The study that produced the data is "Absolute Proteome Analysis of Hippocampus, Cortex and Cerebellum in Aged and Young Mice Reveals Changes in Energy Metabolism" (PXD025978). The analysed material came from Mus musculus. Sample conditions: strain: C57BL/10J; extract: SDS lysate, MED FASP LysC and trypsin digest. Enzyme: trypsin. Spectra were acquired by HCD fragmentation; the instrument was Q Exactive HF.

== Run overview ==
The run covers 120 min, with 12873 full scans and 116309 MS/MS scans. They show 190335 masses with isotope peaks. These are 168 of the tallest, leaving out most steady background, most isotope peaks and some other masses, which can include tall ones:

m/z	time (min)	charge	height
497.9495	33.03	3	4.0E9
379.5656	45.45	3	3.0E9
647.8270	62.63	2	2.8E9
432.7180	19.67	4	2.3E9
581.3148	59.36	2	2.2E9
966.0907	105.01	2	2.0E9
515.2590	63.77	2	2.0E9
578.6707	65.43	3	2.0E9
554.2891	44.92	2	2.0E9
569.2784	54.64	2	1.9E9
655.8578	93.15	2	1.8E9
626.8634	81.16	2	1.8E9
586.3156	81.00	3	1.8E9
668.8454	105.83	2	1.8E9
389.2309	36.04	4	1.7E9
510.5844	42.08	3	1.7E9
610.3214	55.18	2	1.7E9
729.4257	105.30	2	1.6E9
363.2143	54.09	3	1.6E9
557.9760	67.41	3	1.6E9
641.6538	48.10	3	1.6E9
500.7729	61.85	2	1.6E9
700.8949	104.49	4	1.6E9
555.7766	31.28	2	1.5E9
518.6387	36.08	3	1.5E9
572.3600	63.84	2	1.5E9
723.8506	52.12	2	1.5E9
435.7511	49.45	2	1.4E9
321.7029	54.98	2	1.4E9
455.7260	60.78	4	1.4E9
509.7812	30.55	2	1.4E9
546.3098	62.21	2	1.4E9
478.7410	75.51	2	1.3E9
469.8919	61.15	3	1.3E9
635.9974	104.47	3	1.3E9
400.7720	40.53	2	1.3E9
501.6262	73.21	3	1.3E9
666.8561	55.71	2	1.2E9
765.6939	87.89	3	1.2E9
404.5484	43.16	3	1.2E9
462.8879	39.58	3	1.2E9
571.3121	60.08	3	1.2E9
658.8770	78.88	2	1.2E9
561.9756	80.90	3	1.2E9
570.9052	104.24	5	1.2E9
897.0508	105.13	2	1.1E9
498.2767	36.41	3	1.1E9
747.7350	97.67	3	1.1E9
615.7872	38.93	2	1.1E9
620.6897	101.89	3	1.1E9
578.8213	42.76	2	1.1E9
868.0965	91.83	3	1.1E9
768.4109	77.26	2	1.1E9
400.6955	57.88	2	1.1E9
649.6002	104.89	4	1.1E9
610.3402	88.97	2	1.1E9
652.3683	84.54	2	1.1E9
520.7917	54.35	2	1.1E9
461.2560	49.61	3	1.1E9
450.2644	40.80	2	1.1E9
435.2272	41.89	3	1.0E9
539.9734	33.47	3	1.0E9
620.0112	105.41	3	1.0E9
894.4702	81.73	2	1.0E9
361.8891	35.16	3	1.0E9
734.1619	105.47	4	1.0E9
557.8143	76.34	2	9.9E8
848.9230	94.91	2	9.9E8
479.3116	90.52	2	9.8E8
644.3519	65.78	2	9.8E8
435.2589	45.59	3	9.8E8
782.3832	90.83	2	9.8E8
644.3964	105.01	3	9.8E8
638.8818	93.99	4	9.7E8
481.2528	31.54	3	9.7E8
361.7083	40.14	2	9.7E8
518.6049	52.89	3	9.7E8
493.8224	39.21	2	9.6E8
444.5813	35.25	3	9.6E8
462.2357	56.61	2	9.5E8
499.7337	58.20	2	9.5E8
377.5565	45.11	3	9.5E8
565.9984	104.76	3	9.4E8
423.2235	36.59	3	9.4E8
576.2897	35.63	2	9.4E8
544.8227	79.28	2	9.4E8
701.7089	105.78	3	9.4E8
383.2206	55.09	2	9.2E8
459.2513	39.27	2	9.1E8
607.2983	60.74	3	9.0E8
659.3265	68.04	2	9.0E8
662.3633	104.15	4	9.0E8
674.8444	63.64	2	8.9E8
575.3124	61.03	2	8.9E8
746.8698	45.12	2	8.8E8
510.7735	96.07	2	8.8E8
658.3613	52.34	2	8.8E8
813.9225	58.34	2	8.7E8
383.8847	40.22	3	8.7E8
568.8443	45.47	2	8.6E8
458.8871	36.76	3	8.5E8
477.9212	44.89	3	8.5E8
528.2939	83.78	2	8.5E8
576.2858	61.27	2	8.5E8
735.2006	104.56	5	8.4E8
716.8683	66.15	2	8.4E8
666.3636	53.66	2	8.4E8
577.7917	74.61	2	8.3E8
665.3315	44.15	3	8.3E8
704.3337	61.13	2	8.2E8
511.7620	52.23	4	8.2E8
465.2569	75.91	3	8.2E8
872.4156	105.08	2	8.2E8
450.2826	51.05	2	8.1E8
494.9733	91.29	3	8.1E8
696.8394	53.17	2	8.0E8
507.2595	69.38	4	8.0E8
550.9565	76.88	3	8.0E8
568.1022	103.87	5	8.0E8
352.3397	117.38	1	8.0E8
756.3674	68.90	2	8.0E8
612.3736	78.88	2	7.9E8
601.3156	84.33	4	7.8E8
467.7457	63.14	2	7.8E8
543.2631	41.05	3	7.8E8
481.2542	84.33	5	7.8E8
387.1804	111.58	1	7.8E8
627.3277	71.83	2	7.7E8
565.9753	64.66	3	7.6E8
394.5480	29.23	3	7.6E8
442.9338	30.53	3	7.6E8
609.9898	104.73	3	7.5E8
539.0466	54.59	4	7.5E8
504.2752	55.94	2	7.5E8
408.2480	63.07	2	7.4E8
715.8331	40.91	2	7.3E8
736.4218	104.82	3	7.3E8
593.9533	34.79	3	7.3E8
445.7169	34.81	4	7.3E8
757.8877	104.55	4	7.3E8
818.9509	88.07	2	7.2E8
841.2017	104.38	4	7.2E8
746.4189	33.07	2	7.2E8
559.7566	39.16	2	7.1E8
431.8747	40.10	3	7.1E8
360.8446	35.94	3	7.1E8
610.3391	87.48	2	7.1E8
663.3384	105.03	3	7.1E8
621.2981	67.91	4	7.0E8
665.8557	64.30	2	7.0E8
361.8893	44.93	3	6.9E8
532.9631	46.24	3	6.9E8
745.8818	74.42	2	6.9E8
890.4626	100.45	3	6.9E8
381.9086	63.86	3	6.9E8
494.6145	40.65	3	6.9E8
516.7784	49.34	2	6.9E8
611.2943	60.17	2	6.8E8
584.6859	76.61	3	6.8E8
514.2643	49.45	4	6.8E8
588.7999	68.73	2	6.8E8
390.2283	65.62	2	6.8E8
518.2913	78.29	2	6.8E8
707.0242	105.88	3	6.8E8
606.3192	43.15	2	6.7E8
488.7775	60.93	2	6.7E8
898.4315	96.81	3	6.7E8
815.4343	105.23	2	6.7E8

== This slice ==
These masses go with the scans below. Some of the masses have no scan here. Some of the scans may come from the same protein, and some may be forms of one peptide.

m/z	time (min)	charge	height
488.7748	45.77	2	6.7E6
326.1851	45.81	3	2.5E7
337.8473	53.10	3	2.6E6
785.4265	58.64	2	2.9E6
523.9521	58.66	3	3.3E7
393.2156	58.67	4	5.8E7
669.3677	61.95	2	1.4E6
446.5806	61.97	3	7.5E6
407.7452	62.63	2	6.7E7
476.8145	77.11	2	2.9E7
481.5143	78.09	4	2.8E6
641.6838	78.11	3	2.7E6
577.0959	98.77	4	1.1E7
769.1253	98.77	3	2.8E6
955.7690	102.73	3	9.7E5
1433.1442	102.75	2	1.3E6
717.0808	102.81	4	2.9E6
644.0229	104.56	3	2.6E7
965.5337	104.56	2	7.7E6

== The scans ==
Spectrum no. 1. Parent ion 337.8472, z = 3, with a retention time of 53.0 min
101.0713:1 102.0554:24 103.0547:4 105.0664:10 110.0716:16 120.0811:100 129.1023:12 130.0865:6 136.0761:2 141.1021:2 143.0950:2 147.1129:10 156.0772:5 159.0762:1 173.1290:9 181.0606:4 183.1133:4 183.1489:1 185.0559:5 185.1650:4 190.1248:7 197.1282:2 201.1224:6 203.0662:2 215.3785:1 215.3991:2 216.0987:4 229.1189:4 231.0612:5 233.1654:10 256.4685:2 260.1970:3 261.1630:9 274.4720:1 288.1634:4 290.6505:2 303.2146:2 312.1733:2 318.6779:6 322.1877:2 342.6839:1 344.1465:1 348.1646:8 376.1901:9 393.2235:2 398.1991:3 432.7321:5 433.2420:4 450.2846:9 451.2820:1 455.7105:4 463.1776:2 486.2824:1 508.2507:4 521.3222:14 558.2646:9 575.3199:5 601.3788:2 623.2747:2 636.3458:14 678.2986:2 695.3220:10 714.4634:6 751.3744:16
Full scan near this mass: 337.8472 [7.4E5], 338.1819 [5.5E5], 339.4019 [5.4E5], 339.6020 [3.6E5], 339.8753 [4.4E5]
What it could be:
#1 FLDDAFRK, probability 0.99
From: Cytoplasmic dynein 1 heavy chain 1 (Dync1h1, Q9JHU4)
Explained peaks:
147.1129  y1
303.2146  y2
450.2846  y3
521.3222  y4
636.3458  y5
318.6779  y5++
751.3744  y6
432.7321  y7++
261.1630  b2
376.1901  b3
129.1023  y1-H2O
130.0865  y1-NH3
233.1654  a2
201.1224  internal LD-CO
203.0662  internal DD-CO
229.1189  internal LD
231.0612  internal DD
344.1465  internal LDD
120.0811  F immonium

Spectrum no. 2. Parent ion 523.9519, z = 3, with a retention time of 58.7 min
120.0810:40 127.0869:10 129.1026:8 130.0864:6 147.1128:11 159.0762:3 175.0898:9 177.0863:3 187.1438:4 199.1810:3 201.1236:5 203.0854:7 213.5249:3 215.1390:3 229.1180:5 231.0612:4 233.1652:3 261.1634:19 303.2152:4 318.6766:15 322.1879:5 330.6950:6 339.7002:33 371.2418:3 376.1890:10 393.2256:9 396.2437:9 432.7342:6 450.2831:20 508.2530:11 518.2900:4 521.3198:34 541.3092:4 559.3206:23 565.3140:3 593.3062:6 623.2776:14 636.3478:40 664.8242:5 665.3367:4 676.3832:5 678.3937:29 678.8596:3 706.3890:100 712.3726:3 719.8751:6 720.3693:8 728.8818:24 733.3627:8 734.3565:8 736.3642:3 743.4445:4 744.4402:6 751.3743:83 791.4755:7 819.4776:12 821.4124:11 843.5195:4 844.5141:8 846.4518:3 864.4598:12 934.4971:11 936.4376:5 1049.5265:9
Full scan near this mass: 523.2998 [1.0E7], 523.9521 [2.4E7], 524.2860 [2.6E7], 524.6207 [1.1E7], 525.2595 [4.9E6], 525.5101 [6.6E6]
Compared with scan 1, this peptide measures about 558.31 Da heavier. Shared peaks include scan 1's y1, y2, y3, y4, y5, y5++, y6 and y7++. Moved by the same mass: that scan's b2 to 819.4776 (b7 here), b3 to 934.4971 (b8 here).
What it could be:
#1 ITRTSFLDDAFRK, probability 0.99
From: Cytoplasmic dynein 1 heavy chain 1 (Dync1h1, Q9JHU4)
Explained peaks:
147.1128  y1
303.2152  y2
450.2831  y3
521.3198  y4
261.1634  y4++
636.3478  y5
318.6766  y5++
751.3743  y6
376.1890  y6++
864.4598  y7
432.7342  y7++
728.8818  y12++
215.1390  b2
371.2418  b3
559.3206  b5
706.3890  b6
819.4776  b7
934.4971  b8
1049.5265  b9
712.3726  b12++
129.1026  y1-H2O
130.0864  y1-NH3
733.3627  y6-H2O
846.4518  y7-H2O
719.8751  y12-H2O++
720.3693  y12-NH3++
541.3092  b5-H2O
187.1438  a2
678.3937  a6
791.4755  a7
201.1236  internal LD-CO
229.1180  internal LD
231.0612  internal DD
120.0810  F immonium

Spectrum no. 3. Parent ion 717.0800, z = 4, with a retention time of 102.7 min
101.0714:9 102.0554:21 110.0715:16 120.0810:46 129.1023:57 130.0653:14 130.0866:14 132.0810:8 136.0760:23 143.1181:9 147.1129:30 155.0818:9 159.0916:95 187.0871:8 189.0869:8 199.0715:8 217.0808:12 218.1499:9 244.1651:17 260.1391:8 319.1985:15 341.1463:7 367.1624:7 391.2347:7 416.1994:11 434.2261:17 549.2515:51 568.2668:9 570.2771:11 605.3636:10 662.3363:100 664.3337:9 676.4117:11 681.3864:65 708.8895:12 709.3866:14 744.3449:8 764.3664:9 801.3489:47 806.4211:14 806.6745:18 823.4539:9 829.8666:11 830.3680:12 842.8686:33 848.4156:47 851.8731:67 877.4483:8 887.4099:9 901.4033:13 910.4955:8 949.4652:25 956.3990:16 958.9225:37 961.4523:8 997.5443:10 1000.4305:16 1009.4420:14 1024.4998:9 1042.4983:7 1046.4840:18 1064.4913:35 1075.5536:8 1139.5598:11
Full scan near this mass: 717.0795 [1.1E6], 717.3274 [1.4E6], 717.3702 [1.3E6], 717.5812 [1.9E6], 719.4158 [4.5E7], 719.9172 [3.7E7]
What it could be:
#1 KYEFGESDLRSACDTVDTWLDDTAK, probability 0.99
From: Cytoplasmic dynein 1 heavy chain 1 (Dync1h1, Q9JHU4)
Explained peaks:
147.1129  y1
218.1499  y2
319.1985  y3
434.2261  y4
549.2515  y5
662.3363  y6
848.4156  y7
949.4652  y8
1064.4913  y9
956.3990  b8
801.3489  b14++
851.8731  b15++
901.4033  b16++
958.9225  b17++
1009.4420  b18++
129.1023  y1-H2O
130.0866  y1-NH3
416.1994  y7-NH3++
1046.4840  y9-H2O
842.8686  b15-H2O++
1000.4305  b18-H2O++
189.0869  internal ES-CO
199.0715  internal ES-H2O
217.0808  internal ES
102.0554  E immonium
120.0810  F immonium
136.0760  Y immonium
159.0916  W immonium

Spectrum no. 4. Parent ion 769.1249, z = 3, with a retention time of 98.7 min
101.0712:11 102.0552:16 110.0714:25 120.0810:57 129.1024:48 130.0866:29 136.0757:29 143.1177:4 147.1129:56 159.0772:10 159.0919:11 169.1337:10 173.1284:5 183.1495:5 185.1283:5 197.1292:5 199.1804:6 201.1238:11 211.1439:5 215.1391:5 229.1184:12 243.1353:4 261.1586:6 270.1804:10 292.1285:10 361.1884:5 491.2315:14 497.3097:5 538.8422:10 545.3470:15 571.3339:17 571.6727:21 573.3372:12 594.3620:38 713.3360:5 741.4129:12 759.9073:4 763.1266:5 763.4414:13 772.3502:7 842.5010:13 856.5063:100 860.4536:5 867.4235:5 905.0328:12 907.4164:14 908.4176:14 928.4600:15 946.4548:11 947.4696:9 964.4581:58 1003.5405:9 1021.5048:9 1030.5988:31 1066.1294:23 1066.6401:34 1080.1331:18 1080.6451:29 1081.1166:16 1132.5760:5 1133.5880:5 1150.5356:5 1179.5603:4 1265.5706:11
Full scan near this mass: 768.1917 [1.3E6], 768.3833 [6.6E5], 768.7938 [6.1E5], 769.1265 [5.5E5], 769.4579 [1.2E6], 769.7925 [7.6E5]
What it could be:
#1 VPVNLLRAGRIFVFEPPPGVK, probability 0.90
From: Cytoplasmic dynein 1 heavy chain 1 (Dync1h1, Q9JHU4)
Explained peaks:
147.1129  y1
497.3097  y5
594.3620  y6
197.1292  b2
538.8422  b10++
856.5063  b15++
905.0328  b16++
1030.5988  b19++
1080.1331  b20++
129.1024  y1-H2O
130.0866  y1-NH3
169.1337  a2
763.1266  precursor-H2O+++
102.0552  E immonium
120.0810  F immonium

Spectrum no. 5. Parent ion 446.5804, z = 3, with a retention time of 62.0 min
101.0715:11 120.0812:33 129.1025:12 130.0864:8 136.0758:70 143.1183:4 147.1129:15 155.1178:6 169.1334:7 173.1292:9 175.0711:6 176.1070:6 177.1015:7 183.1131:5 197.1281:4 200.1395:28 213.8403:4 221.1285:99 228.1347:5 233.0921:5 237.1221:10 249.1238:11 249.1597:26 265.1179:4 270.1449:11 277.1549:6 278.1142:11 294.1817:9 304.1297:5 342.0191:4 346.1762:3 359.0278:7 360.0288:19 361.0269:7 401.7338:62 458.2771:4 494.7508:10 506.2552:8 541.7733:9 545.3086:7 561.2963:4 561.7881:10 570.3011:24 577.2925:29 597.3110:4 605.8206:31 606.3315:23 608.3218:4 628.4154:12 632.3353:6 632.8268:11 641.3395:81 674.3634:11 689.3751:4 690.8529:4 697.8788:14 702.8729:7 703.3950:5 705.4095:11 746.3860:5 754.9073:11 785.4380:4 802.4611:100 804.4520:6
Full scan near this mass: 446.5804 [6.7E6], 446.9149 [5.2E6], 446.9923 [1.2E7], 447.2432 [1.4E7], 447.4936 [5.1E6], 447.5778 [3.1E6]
What it could be:
#1 TFSSIPVSRICK, probability 0.99
From: Cytoplasmic dynein 1 heavy chain 1 (Dync1h1, Q9JHU4)
Explained peaks:
147.1129  y1
705.4095  y6
802.4611  y7
401.7338  y7++
458.2771  y8++
545.3086  y10++
249.1238  b2
129.1025  y1-H2O
130.0864  y1-NH3
346.1762  y3-NH3
785.4380  y7-NH3
221.1285  a2
120.0812  F immonium

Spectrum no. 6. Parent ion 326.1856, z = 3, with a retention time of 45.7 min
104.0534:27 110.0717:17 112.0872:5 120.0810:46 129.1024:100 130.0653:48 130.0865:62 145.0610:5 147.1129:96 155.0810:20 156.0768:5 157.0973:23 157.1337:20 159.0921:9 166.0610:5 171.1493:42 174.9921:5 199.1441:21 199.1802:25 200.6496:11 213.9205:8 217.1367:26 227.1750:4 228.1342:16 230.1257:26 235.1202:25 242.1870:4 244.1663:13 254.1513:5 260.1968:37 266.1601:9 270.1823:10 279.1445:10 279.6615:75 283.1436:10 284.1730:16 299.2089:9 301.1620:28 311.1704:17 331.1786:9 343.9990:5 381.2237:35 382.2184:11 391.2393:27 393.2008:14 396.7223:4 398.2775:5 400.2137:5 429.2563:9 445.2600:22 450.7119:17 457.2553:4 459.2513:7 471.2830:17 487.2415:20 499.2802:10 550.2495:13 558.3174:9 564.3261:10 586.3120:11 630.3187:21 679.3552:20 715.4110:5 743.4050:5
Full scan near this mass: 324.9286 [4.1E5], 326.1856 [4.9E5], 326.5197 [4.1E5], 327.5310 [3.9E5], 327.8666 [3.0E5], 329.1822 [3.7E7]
What it could be:
#1 SGRWVMLK, probability 0.99
From: Cytoplasmic dynein 1 heavy chain 1 (Dync1h1, Q9JHU4)
Explained peaks:
147.1129  y1
260.1968  y2
391.2393  y3
445.2600  y7++
145.0610  b2
301.1620  b3
487.2415  b4
586.3120  b5
129.1024  y1-H2O
130.0865  y1-NH3
242.1870  y2-H2O
235.1202  b4-H2O++
558.3174  a5
499.2802  internal GRWV
104.0534  M immonium
112.0872  R-NH3 immonium
159.0921  W immonium

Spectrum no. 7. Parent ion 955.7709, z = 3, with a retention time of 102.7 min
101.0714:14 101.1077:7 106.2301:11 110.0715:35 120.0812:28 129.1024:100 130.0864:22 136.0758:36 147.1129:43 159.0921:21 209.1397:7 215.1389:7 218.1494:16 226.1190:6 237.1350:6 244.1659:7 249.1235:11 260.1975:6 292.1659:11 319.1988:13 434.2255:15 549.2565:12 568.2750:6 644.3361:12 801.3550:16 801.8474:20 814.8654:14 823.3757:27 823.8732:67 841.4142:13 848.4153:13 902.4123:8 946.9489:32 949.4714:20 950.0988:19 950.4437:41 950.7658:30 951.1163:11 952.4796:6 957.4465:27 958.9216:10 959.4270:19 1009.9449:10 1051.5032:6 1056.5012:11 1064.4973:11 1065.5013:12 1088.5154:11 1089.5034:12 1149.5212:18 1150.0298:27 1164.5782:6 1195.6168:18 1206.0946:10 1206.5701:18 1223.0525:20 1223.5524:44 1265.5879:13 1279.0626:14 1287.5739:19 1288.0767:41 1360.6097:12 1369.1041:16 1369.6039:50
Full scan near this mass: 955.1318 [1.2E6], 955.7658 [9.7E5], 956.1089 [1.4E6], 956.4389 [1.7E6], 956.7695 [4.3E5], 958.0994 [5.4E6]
The same neutral mass as scan 3, in a different charge state and at about the same time. Recurring here: scan 3's y1, y2, y3, y4, y5, y7, y8 and y9.
What it could be:
#1 KYEFGESDLRSACDTVDTWLDDTAK, probability 0.99
From: Cytoplasmic dynein 1 heavy chain 1 (Dync1h1, Q9JHU4)
Explained peaks:
147.1129  y1
218.1494  y2
319.1988  y3
434.2255  y4
549.2565  y5
848.4153  y7
949.4714  y8
1064.4973  y9
1056.5012  y19++
1149.5212  y21++
1223.0525  y22++
1287.5739  y23++
1369.1041  y24++
292.1659  b2
568.2750  b4
801.3550  b14++
958.9216  b17++
129.1024  y1-H2O
130.0864  y1-NH3
644.3361  y6-H2O
946.9489  y17-NH3++
1279.0626  y23-NH3++
1360.6097  y24-NH3++
823.3757  b7-H2O
1150.0298  b20-H2O++
101.1077  a1
950.0988  precursor-NH3+++
120.0812  F immonium
136.0758  Y immonium
159.0921  W immonium
959.4270  b17++ 13C
1065.5013  y9 13C
1223.5524  y22++ 13C
1288.0767  y23++ 13C
1369.6039  y24++ 13C

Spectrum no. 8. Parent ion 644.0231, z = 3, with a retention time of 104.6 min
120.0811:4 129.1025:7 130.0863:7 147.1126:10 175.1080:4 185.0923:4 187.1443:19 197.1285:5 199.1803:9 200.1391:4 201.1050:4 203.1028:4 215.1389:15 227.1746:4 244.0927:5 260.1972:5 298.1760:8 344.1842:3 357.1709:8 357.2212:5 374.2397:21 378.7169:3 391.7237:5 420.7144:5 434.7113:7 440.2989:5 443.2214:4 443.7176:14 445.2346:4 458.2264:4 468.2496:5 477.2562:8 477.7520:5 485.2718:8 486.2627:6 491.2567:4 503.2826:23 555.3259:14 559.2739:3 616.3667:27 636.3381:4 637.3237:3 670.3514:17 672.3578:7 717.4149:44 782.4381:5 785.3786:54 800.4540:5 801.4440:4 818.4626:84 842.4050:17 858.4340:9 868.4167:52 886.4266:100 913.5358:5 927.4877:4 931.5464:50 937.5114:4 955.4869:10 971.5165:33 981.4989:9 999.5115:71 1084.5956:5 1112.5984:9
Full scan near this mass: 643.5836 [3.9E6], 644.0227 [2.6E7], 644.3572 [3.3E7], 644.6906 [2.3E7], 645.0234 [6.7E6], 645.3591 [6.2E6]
What it could be:
#1 GRILDDDTIITTLENLK, probability 0.99
From: Cytoplasmic dynein 1 heavy chain 1 (Dync1h1, Q9JHU4)
Explained peaks:
147.1126  y1
260.1972  y2
374.2397  y3
503.2826  y4
616.3667  y5
717.4149  y6
818.4626  y7
931.5464  y8
440.2989  b4
555.3259  b5
670.3514  b6
785.3786  b7
886.4266  b8
443.7176  b8++
999.5115  b9
1112.5984  b10
129.1025  y1-H2O
130.0863  y1-NH3
485.2718  y4-H2O
800.4540  y7-H2O
913.5358  y8-H2O
868.4167  b8-H2O
434.7113  b8-H2O++
981.4989  b9-H2O
491.2567  b9-H2O++
858.4340  a8
971.5165  a9
1084.5956  a10
175.1080  internal TT-CO
185.0923  internal TT-H2O
187.1443  internal TI-CO
197.1285  internal TI-H2O
199.1803  internal IL-CO
203.1028  internal TT
215.1389  internal TI
227.1746  internal IL
244.0927  internal EN
344.1842  internal TLE
458.2264  internal TLEN

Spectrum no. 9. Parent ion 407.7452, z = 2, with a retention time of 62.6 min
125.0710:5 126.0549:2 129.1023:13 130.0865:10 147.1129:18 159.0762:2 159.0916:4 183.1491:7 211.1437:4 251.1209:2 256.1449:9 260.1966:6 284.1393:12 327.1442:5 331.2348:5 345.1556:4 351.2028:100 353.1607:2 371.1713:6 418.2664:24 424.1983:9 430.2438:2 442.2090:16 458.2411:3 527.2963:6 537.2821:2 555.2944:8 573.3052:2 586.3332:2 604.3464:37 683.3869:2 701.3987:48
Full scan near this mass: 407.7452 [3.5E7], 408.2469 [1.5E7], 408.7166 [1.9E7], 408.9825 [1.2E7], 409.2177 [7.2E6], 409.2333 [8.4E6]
What it could be:
#1 IPWSALK, probability 0.99
From: Cytoplasmic dynein 1 heavy chain 1 (Dync1h1, Q9JHU4)
Explained peaks:
147.1129  y1
260.1966  y2
331.2348  y3
418.2664  y4
604.3464  y5
701.3987  y6
351.2028  y6++
211.1437  b2
555.2944  b5
129.1023  y1-H2O
130.0865  y1-NH3
586.3332  y5-H2O
683.3869  y6-H2O
537.2821  b5-H2O
183.1491  a2
527.2963  a5
159.0762  internal SA
256.1449  internal PW-CO
284.1393  internal PW
327.1442  internal WSA-H2O
345.1556  internal WSA
353.1607  internal PWS-H2O
371.1713  internal PWS
442.2090  internal PWSA
458.2411  internal WSAL
159.0916  W immonium

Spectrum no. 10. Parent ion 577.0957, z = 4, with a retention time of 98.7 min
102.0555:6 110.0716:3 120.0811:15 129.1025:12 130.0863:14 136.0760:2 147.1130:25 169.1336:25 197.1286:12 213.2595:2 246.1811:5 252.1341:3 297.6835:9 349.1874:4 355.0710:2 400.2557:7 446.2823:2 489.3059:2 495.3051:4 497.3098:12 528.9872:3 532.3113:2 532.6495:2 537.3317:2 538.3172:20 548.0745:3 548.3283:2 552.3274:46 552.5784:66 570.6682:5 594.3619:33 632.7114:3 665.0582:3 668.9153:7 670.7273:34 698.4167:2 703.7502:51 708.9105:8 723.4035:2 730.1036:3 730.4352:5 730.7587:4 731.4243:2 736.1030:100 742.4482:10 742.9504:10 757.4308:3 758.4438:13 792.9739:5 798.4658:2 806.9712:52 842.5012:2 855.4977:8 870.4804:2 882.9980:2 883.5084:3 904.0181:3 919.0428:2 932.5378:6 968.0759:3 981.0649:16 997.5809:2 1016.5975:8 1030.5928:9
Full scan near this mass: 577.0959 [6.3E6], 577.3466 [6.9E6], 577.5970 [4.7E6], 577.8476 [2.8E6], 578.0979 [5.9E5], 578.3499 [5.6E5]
The same neutral mass as scan 4, at another charge and at about the same time. The peaks in common include scan 4's b2, b19++, y1, y5 and y6.
What it could be:
#1 VPVNLLRAGRIFVFEPPPGVK, probability 0.99
From: Cytoplasmic dynein 1 heavy chain 1 (Dync1h1, Q9JHU4)
Explained peaks:
147.1130  y1
246.1811  y2
400.2557  y4
497.3098  y5
594.3619  y6
297.6835  y6++
723.4035  y7
870.4804  y8
757.4308  y14++
632.7114  y17+++
670.7273  y18+++
703.7502  y19+++
736.1030  y20+++
552.3274  y20++++
197.1286  b2
668.9153  b12++
446.2823  b12+++
1030.5928  b19++
129.1025  y1-H2O
130.0863  y1-NH3
883.5084  y16-NH3++
169.1336  a2
252.1341  internal PPG
349.1874  internal PPPG
102.0555  E immonium
120.0811  F immonium
552.5784  y20++++ 13C

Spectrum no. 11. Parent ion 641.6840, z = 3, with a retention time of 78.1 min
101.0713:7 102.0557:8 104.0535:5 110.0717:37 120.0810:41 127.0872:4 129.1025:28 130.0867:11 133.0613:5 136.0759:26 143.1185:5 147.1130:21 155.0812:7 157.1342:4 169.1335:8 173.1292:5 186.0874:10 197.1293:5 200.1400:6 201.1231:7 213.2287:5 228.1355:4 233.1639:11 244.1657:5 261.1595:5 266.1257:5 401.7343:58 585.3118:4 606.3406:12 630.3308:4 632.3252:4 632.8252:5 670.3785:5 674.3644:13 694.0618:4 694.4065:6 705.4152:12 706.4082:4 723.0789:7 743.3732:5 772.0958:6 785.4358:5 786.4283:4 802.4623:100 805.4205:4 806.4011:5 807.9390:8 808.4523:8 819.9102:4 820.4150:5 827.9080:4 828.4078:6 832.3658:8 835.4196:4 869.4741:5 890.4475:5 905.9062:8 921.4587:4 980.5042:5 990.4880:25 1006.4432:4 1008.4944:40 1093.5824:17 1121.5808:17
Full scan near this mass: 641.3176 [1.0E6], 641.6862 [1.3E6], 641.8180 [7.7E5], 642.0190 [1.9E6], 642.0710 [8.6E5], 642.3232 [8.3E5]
Compared with scan 5, this peptide measures about 585.31 Da heavier. Recurring here: scan 5's y1, y6, y7 and y7++.
What it could be:
#1 ANMLRTFSSIPVSRICK, probability 0.90
From: Cytoplasmic dynein 1 heavy chain 1 (Dync1h1, Q9JHU4)
Explained peaks:
147.1130  y1
606.3406  y5
705.4152  y6
802.4623  y7
401.7343  y7++
869.4741  y15++
186.0874  b2
921.4587  b8
1008.4944  b9
1121.5808  b10
129.1025  y1-H2O
130.0867  y1-NH3
785.4358  y7-NH3
990.4880  b9-H2O
980.5042  a9
1093.5824  a10
169.1335  internal PV-CO
173.1292  internal SI-CO
197.1293  internal PV
201.1231  internal SI
104.0535  M immonium
120.0810  F immonium

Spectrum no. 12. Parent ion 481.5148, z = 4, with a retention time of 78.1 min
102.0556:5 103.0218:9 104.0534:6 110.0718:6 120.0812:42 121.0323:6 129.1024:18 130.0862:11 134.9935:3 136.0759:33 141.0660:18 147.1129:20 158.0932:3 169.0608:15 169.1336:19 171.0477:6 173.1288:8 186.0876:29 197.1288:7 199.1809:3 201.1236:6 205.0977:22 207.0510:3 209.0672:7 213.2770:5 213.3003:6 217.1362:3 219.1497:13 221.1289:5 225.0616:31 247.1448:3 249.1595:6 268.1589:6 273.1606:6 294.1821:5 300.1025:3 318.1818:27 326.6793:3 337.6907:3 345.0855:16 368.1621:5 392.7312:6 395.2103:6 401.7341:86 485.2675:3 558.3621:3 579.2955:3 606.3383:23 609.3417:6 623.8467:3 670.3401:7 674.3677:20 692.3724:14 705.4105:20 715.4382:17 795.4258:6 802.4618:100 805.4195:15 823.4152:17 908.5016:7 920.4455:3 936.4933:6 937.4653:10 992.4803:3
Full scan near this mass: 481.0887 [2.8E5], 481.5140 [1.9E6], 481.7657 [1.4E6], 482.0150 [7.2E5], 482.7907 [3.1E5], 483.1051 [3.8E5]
Same neutral mass as scan 11, at another charge and at about the same time. Shared peaks include that scan's b2, y1, y5, y6, y7 and y7++.
What it could be:
#1 ANMLRTFSSIPVSRICK, probability 0.90
From: Cytoplasmic dynein 1 heavy chain 1 (Dync1h1, Q9JHU4)
Explained peaks:
147.1129  y1
606.3383  y5
705.4105  y6
802.4618  y7
401.7341  y7++
268.1589  y7+++
186.0876  b2
129.1024  y1-H2O
130.0862  y1-NH3
392.7312  y7-H2O++
169.0608  b2-NH3
300.1025  b3-NH3
670.3401  b6-NH3
158.0932  a2
169.1336  internal PV-CO
173.1288  internal SI-CO
197.1288  internal PV
201.1236  internal SI
104.0534  M immonium
120.0812  F immonium

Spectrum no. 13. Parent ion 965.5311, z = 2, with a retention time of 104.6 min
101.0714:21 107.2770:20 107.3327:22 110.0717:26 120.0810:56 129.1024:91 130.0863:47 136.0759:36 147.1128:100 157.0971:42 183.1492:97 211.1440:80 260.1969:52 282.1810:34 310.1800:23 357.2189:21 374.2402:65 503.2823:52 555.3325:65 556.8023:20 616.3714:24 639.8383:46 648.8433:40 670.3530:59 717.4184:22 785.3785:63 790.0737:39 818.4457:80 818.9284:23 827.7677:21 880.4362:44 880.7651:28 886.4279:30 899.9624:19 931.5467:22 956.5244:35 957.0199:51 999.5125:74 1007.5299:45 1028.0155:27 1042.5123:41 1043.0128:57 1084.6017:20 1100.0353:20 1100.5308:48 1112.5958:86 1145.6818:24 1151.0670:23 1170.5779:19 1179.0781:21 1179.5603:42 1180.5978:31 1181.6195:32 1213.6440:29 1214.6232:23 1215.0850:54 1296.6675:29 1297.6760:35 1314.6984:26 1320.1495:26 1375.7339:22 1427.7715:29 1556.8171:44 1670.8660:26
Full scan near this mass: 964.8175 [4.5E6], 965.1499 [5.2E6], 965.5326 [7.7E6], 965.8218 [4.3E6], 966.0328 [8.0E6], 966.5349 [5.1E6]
Same neutral mass as scan 8, at another charge and at about the same time. Shared peaks include scan 8's b10, y1, y2, y3, y4, y5, y6 and y8.
What it could be:
#1 GRILDDDTIITTLENLK, probability 0.99
From: Cytoplasmic dynein 1 heavy chain 1 (Dync1h1, Q9JHU4)
Explained peaks:
147.1128  y1
260.1969  y2
374.2402  y3
503.2823  y4
616.3714  y5
717.4184  y6
931.5467  y8
1145.6818  y10
1375.7339  y12
670.3530  b6
785.3785  b7
886.4279  b8
999.5125  b9
1112.5958  b10
556.8023  b10++
1213.6440  b11
1314.6984  b12
1427.7715  b13
1556.8171  b14
1670.8660  b15
129.1024  y1-H2O
130.0863  y1-NH3
1297.6760  b12-NH3
648.8433  b12-H2O++
1084.6017  a10
956.5244  precursor-H2O++
957.0199  precursor-NH3++

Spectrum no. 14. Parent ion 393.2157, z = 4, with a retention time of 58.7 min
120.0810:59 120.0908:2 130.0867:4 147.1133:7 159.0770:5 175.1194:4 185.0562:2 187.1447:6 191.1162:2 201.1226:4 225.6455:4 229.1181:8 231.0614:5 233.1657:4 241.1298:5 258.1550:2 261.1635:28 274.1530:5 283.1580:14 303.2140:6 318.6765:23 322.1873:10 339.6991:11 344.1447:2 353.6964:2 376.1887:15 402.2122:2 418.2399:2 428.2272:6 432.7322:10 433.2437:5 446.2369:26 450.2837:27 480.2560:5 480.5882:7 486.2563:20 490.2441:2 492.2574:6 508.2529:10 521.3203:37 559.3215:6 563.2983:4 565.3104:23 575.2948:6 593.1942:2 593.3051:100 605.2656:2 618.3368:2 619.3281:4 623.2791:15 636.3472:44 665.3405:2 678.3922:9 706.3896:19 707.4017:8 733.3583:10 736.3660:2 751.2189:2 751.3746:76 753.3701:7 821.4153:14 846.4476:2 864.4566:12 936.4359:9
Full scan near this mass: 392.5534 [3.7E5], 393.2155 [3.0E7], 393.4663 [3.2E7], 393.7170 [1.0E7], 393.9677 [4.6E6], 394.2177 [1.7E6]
Same neutral mass as scan 2, at another charge and at about the same time. Recurring here: scan 2's y4, y4++, y5, y5++, y6, y6++, y7 and y7++.
What it could be:
#1 ITRTSFLDDAFRK, probability 0.99
From: Cytoplasmic dynein 1 heavy chain 1 (Dync1h1, Q9JHU4)
Explained peaks:
147.1133  y1
303.2140  y2
450.2837  y3
225.6455  y3++
521.3203  y4
261.1635  y4++
636.3472  y5
318.6765  y5++
751.3746  y6
376.1887  y6++
864.4566  y7
432.7322  y7++
486.2563  y12+++
559.3215  b5
706.3896  b6
353.6964  b6++
130.0867  y1-NH3
618.3368  y5-H2O
733.3583  y6-H2O
846.4476  y7-H2O
187.1447  a2
678.3922  a6
201.1226  internal LD-CO
229.1181  internal LD
231.0614  internal DD
258.1550  internal TR
344.1447  internal LDD
446.2369  internal TRTS
490.2441  internal DAFR
492.2574  internal RTSF
120.0810  F immonium

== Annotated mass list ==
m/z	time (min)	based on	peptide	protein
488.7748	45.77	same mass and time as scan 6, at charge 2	SGRWVMLK	Dync1h1
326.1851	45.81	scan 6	SGRWVMLK	Dync1h1
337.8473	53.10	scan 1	FLDDAFRK	Dync1h1
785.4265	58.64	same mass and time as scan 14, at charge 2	ITRTSFLDDAFRK	Dync1h1
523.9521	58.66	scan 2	ITRTSFLDDAFRK	Dync1h1
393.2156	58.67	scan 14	ITRTSFLDDAFRK	Dync1h1
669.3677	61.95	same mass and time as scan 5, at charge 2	TFSSIPVSRICK	Dync1h1
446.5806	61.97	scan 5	TFSSIPVSRICK	Dync1h1
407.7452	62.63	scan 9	IPWSALK	Dync1h1
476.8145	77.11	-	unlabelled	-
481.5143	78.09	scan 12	ANMLRTFSSIPVSRICK	Dync1h1
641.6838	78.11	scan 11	ANMLRTFSSIPVSRICK	Dync1h1
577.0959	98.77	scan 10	VPVNLLRAGRIFVFEPPPGVK	Dync1h1
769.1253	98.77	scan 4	VPVNLLRAGRIFVFEPPPGVK	Dync1h1
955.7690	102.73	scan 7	KYEFGESDLRSACDTVDTWLDDTAK	Dync1h1
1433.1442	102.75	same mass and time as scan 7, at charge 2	KYEFGESDLRSACDTVDTWLDDTAK	Dync1h1
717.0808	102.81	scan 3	KYEFGESDLRSACDTVDTWLDDTAK	Dync1h1
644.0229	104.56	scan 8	GRILDDDTIITTLENLK	Dync1h1
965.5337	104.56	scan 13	GRILDDDTIITTLENLK	Dync1h1

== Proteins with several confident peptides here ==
- Scans 1, 2, 3, 4, 5, 6, 7, 8, 9, 10, 11, 12, 13 and 14: 9 peptides of Cytoplasmic dynein 1 heavy chain 1 (Dync1h1, Q9JHU4). These scans cover residues 3607-3619, 3756-3772, 4088-4095, 4132-4169, 4202-4226 and 4236-4242 of its 4644 residues.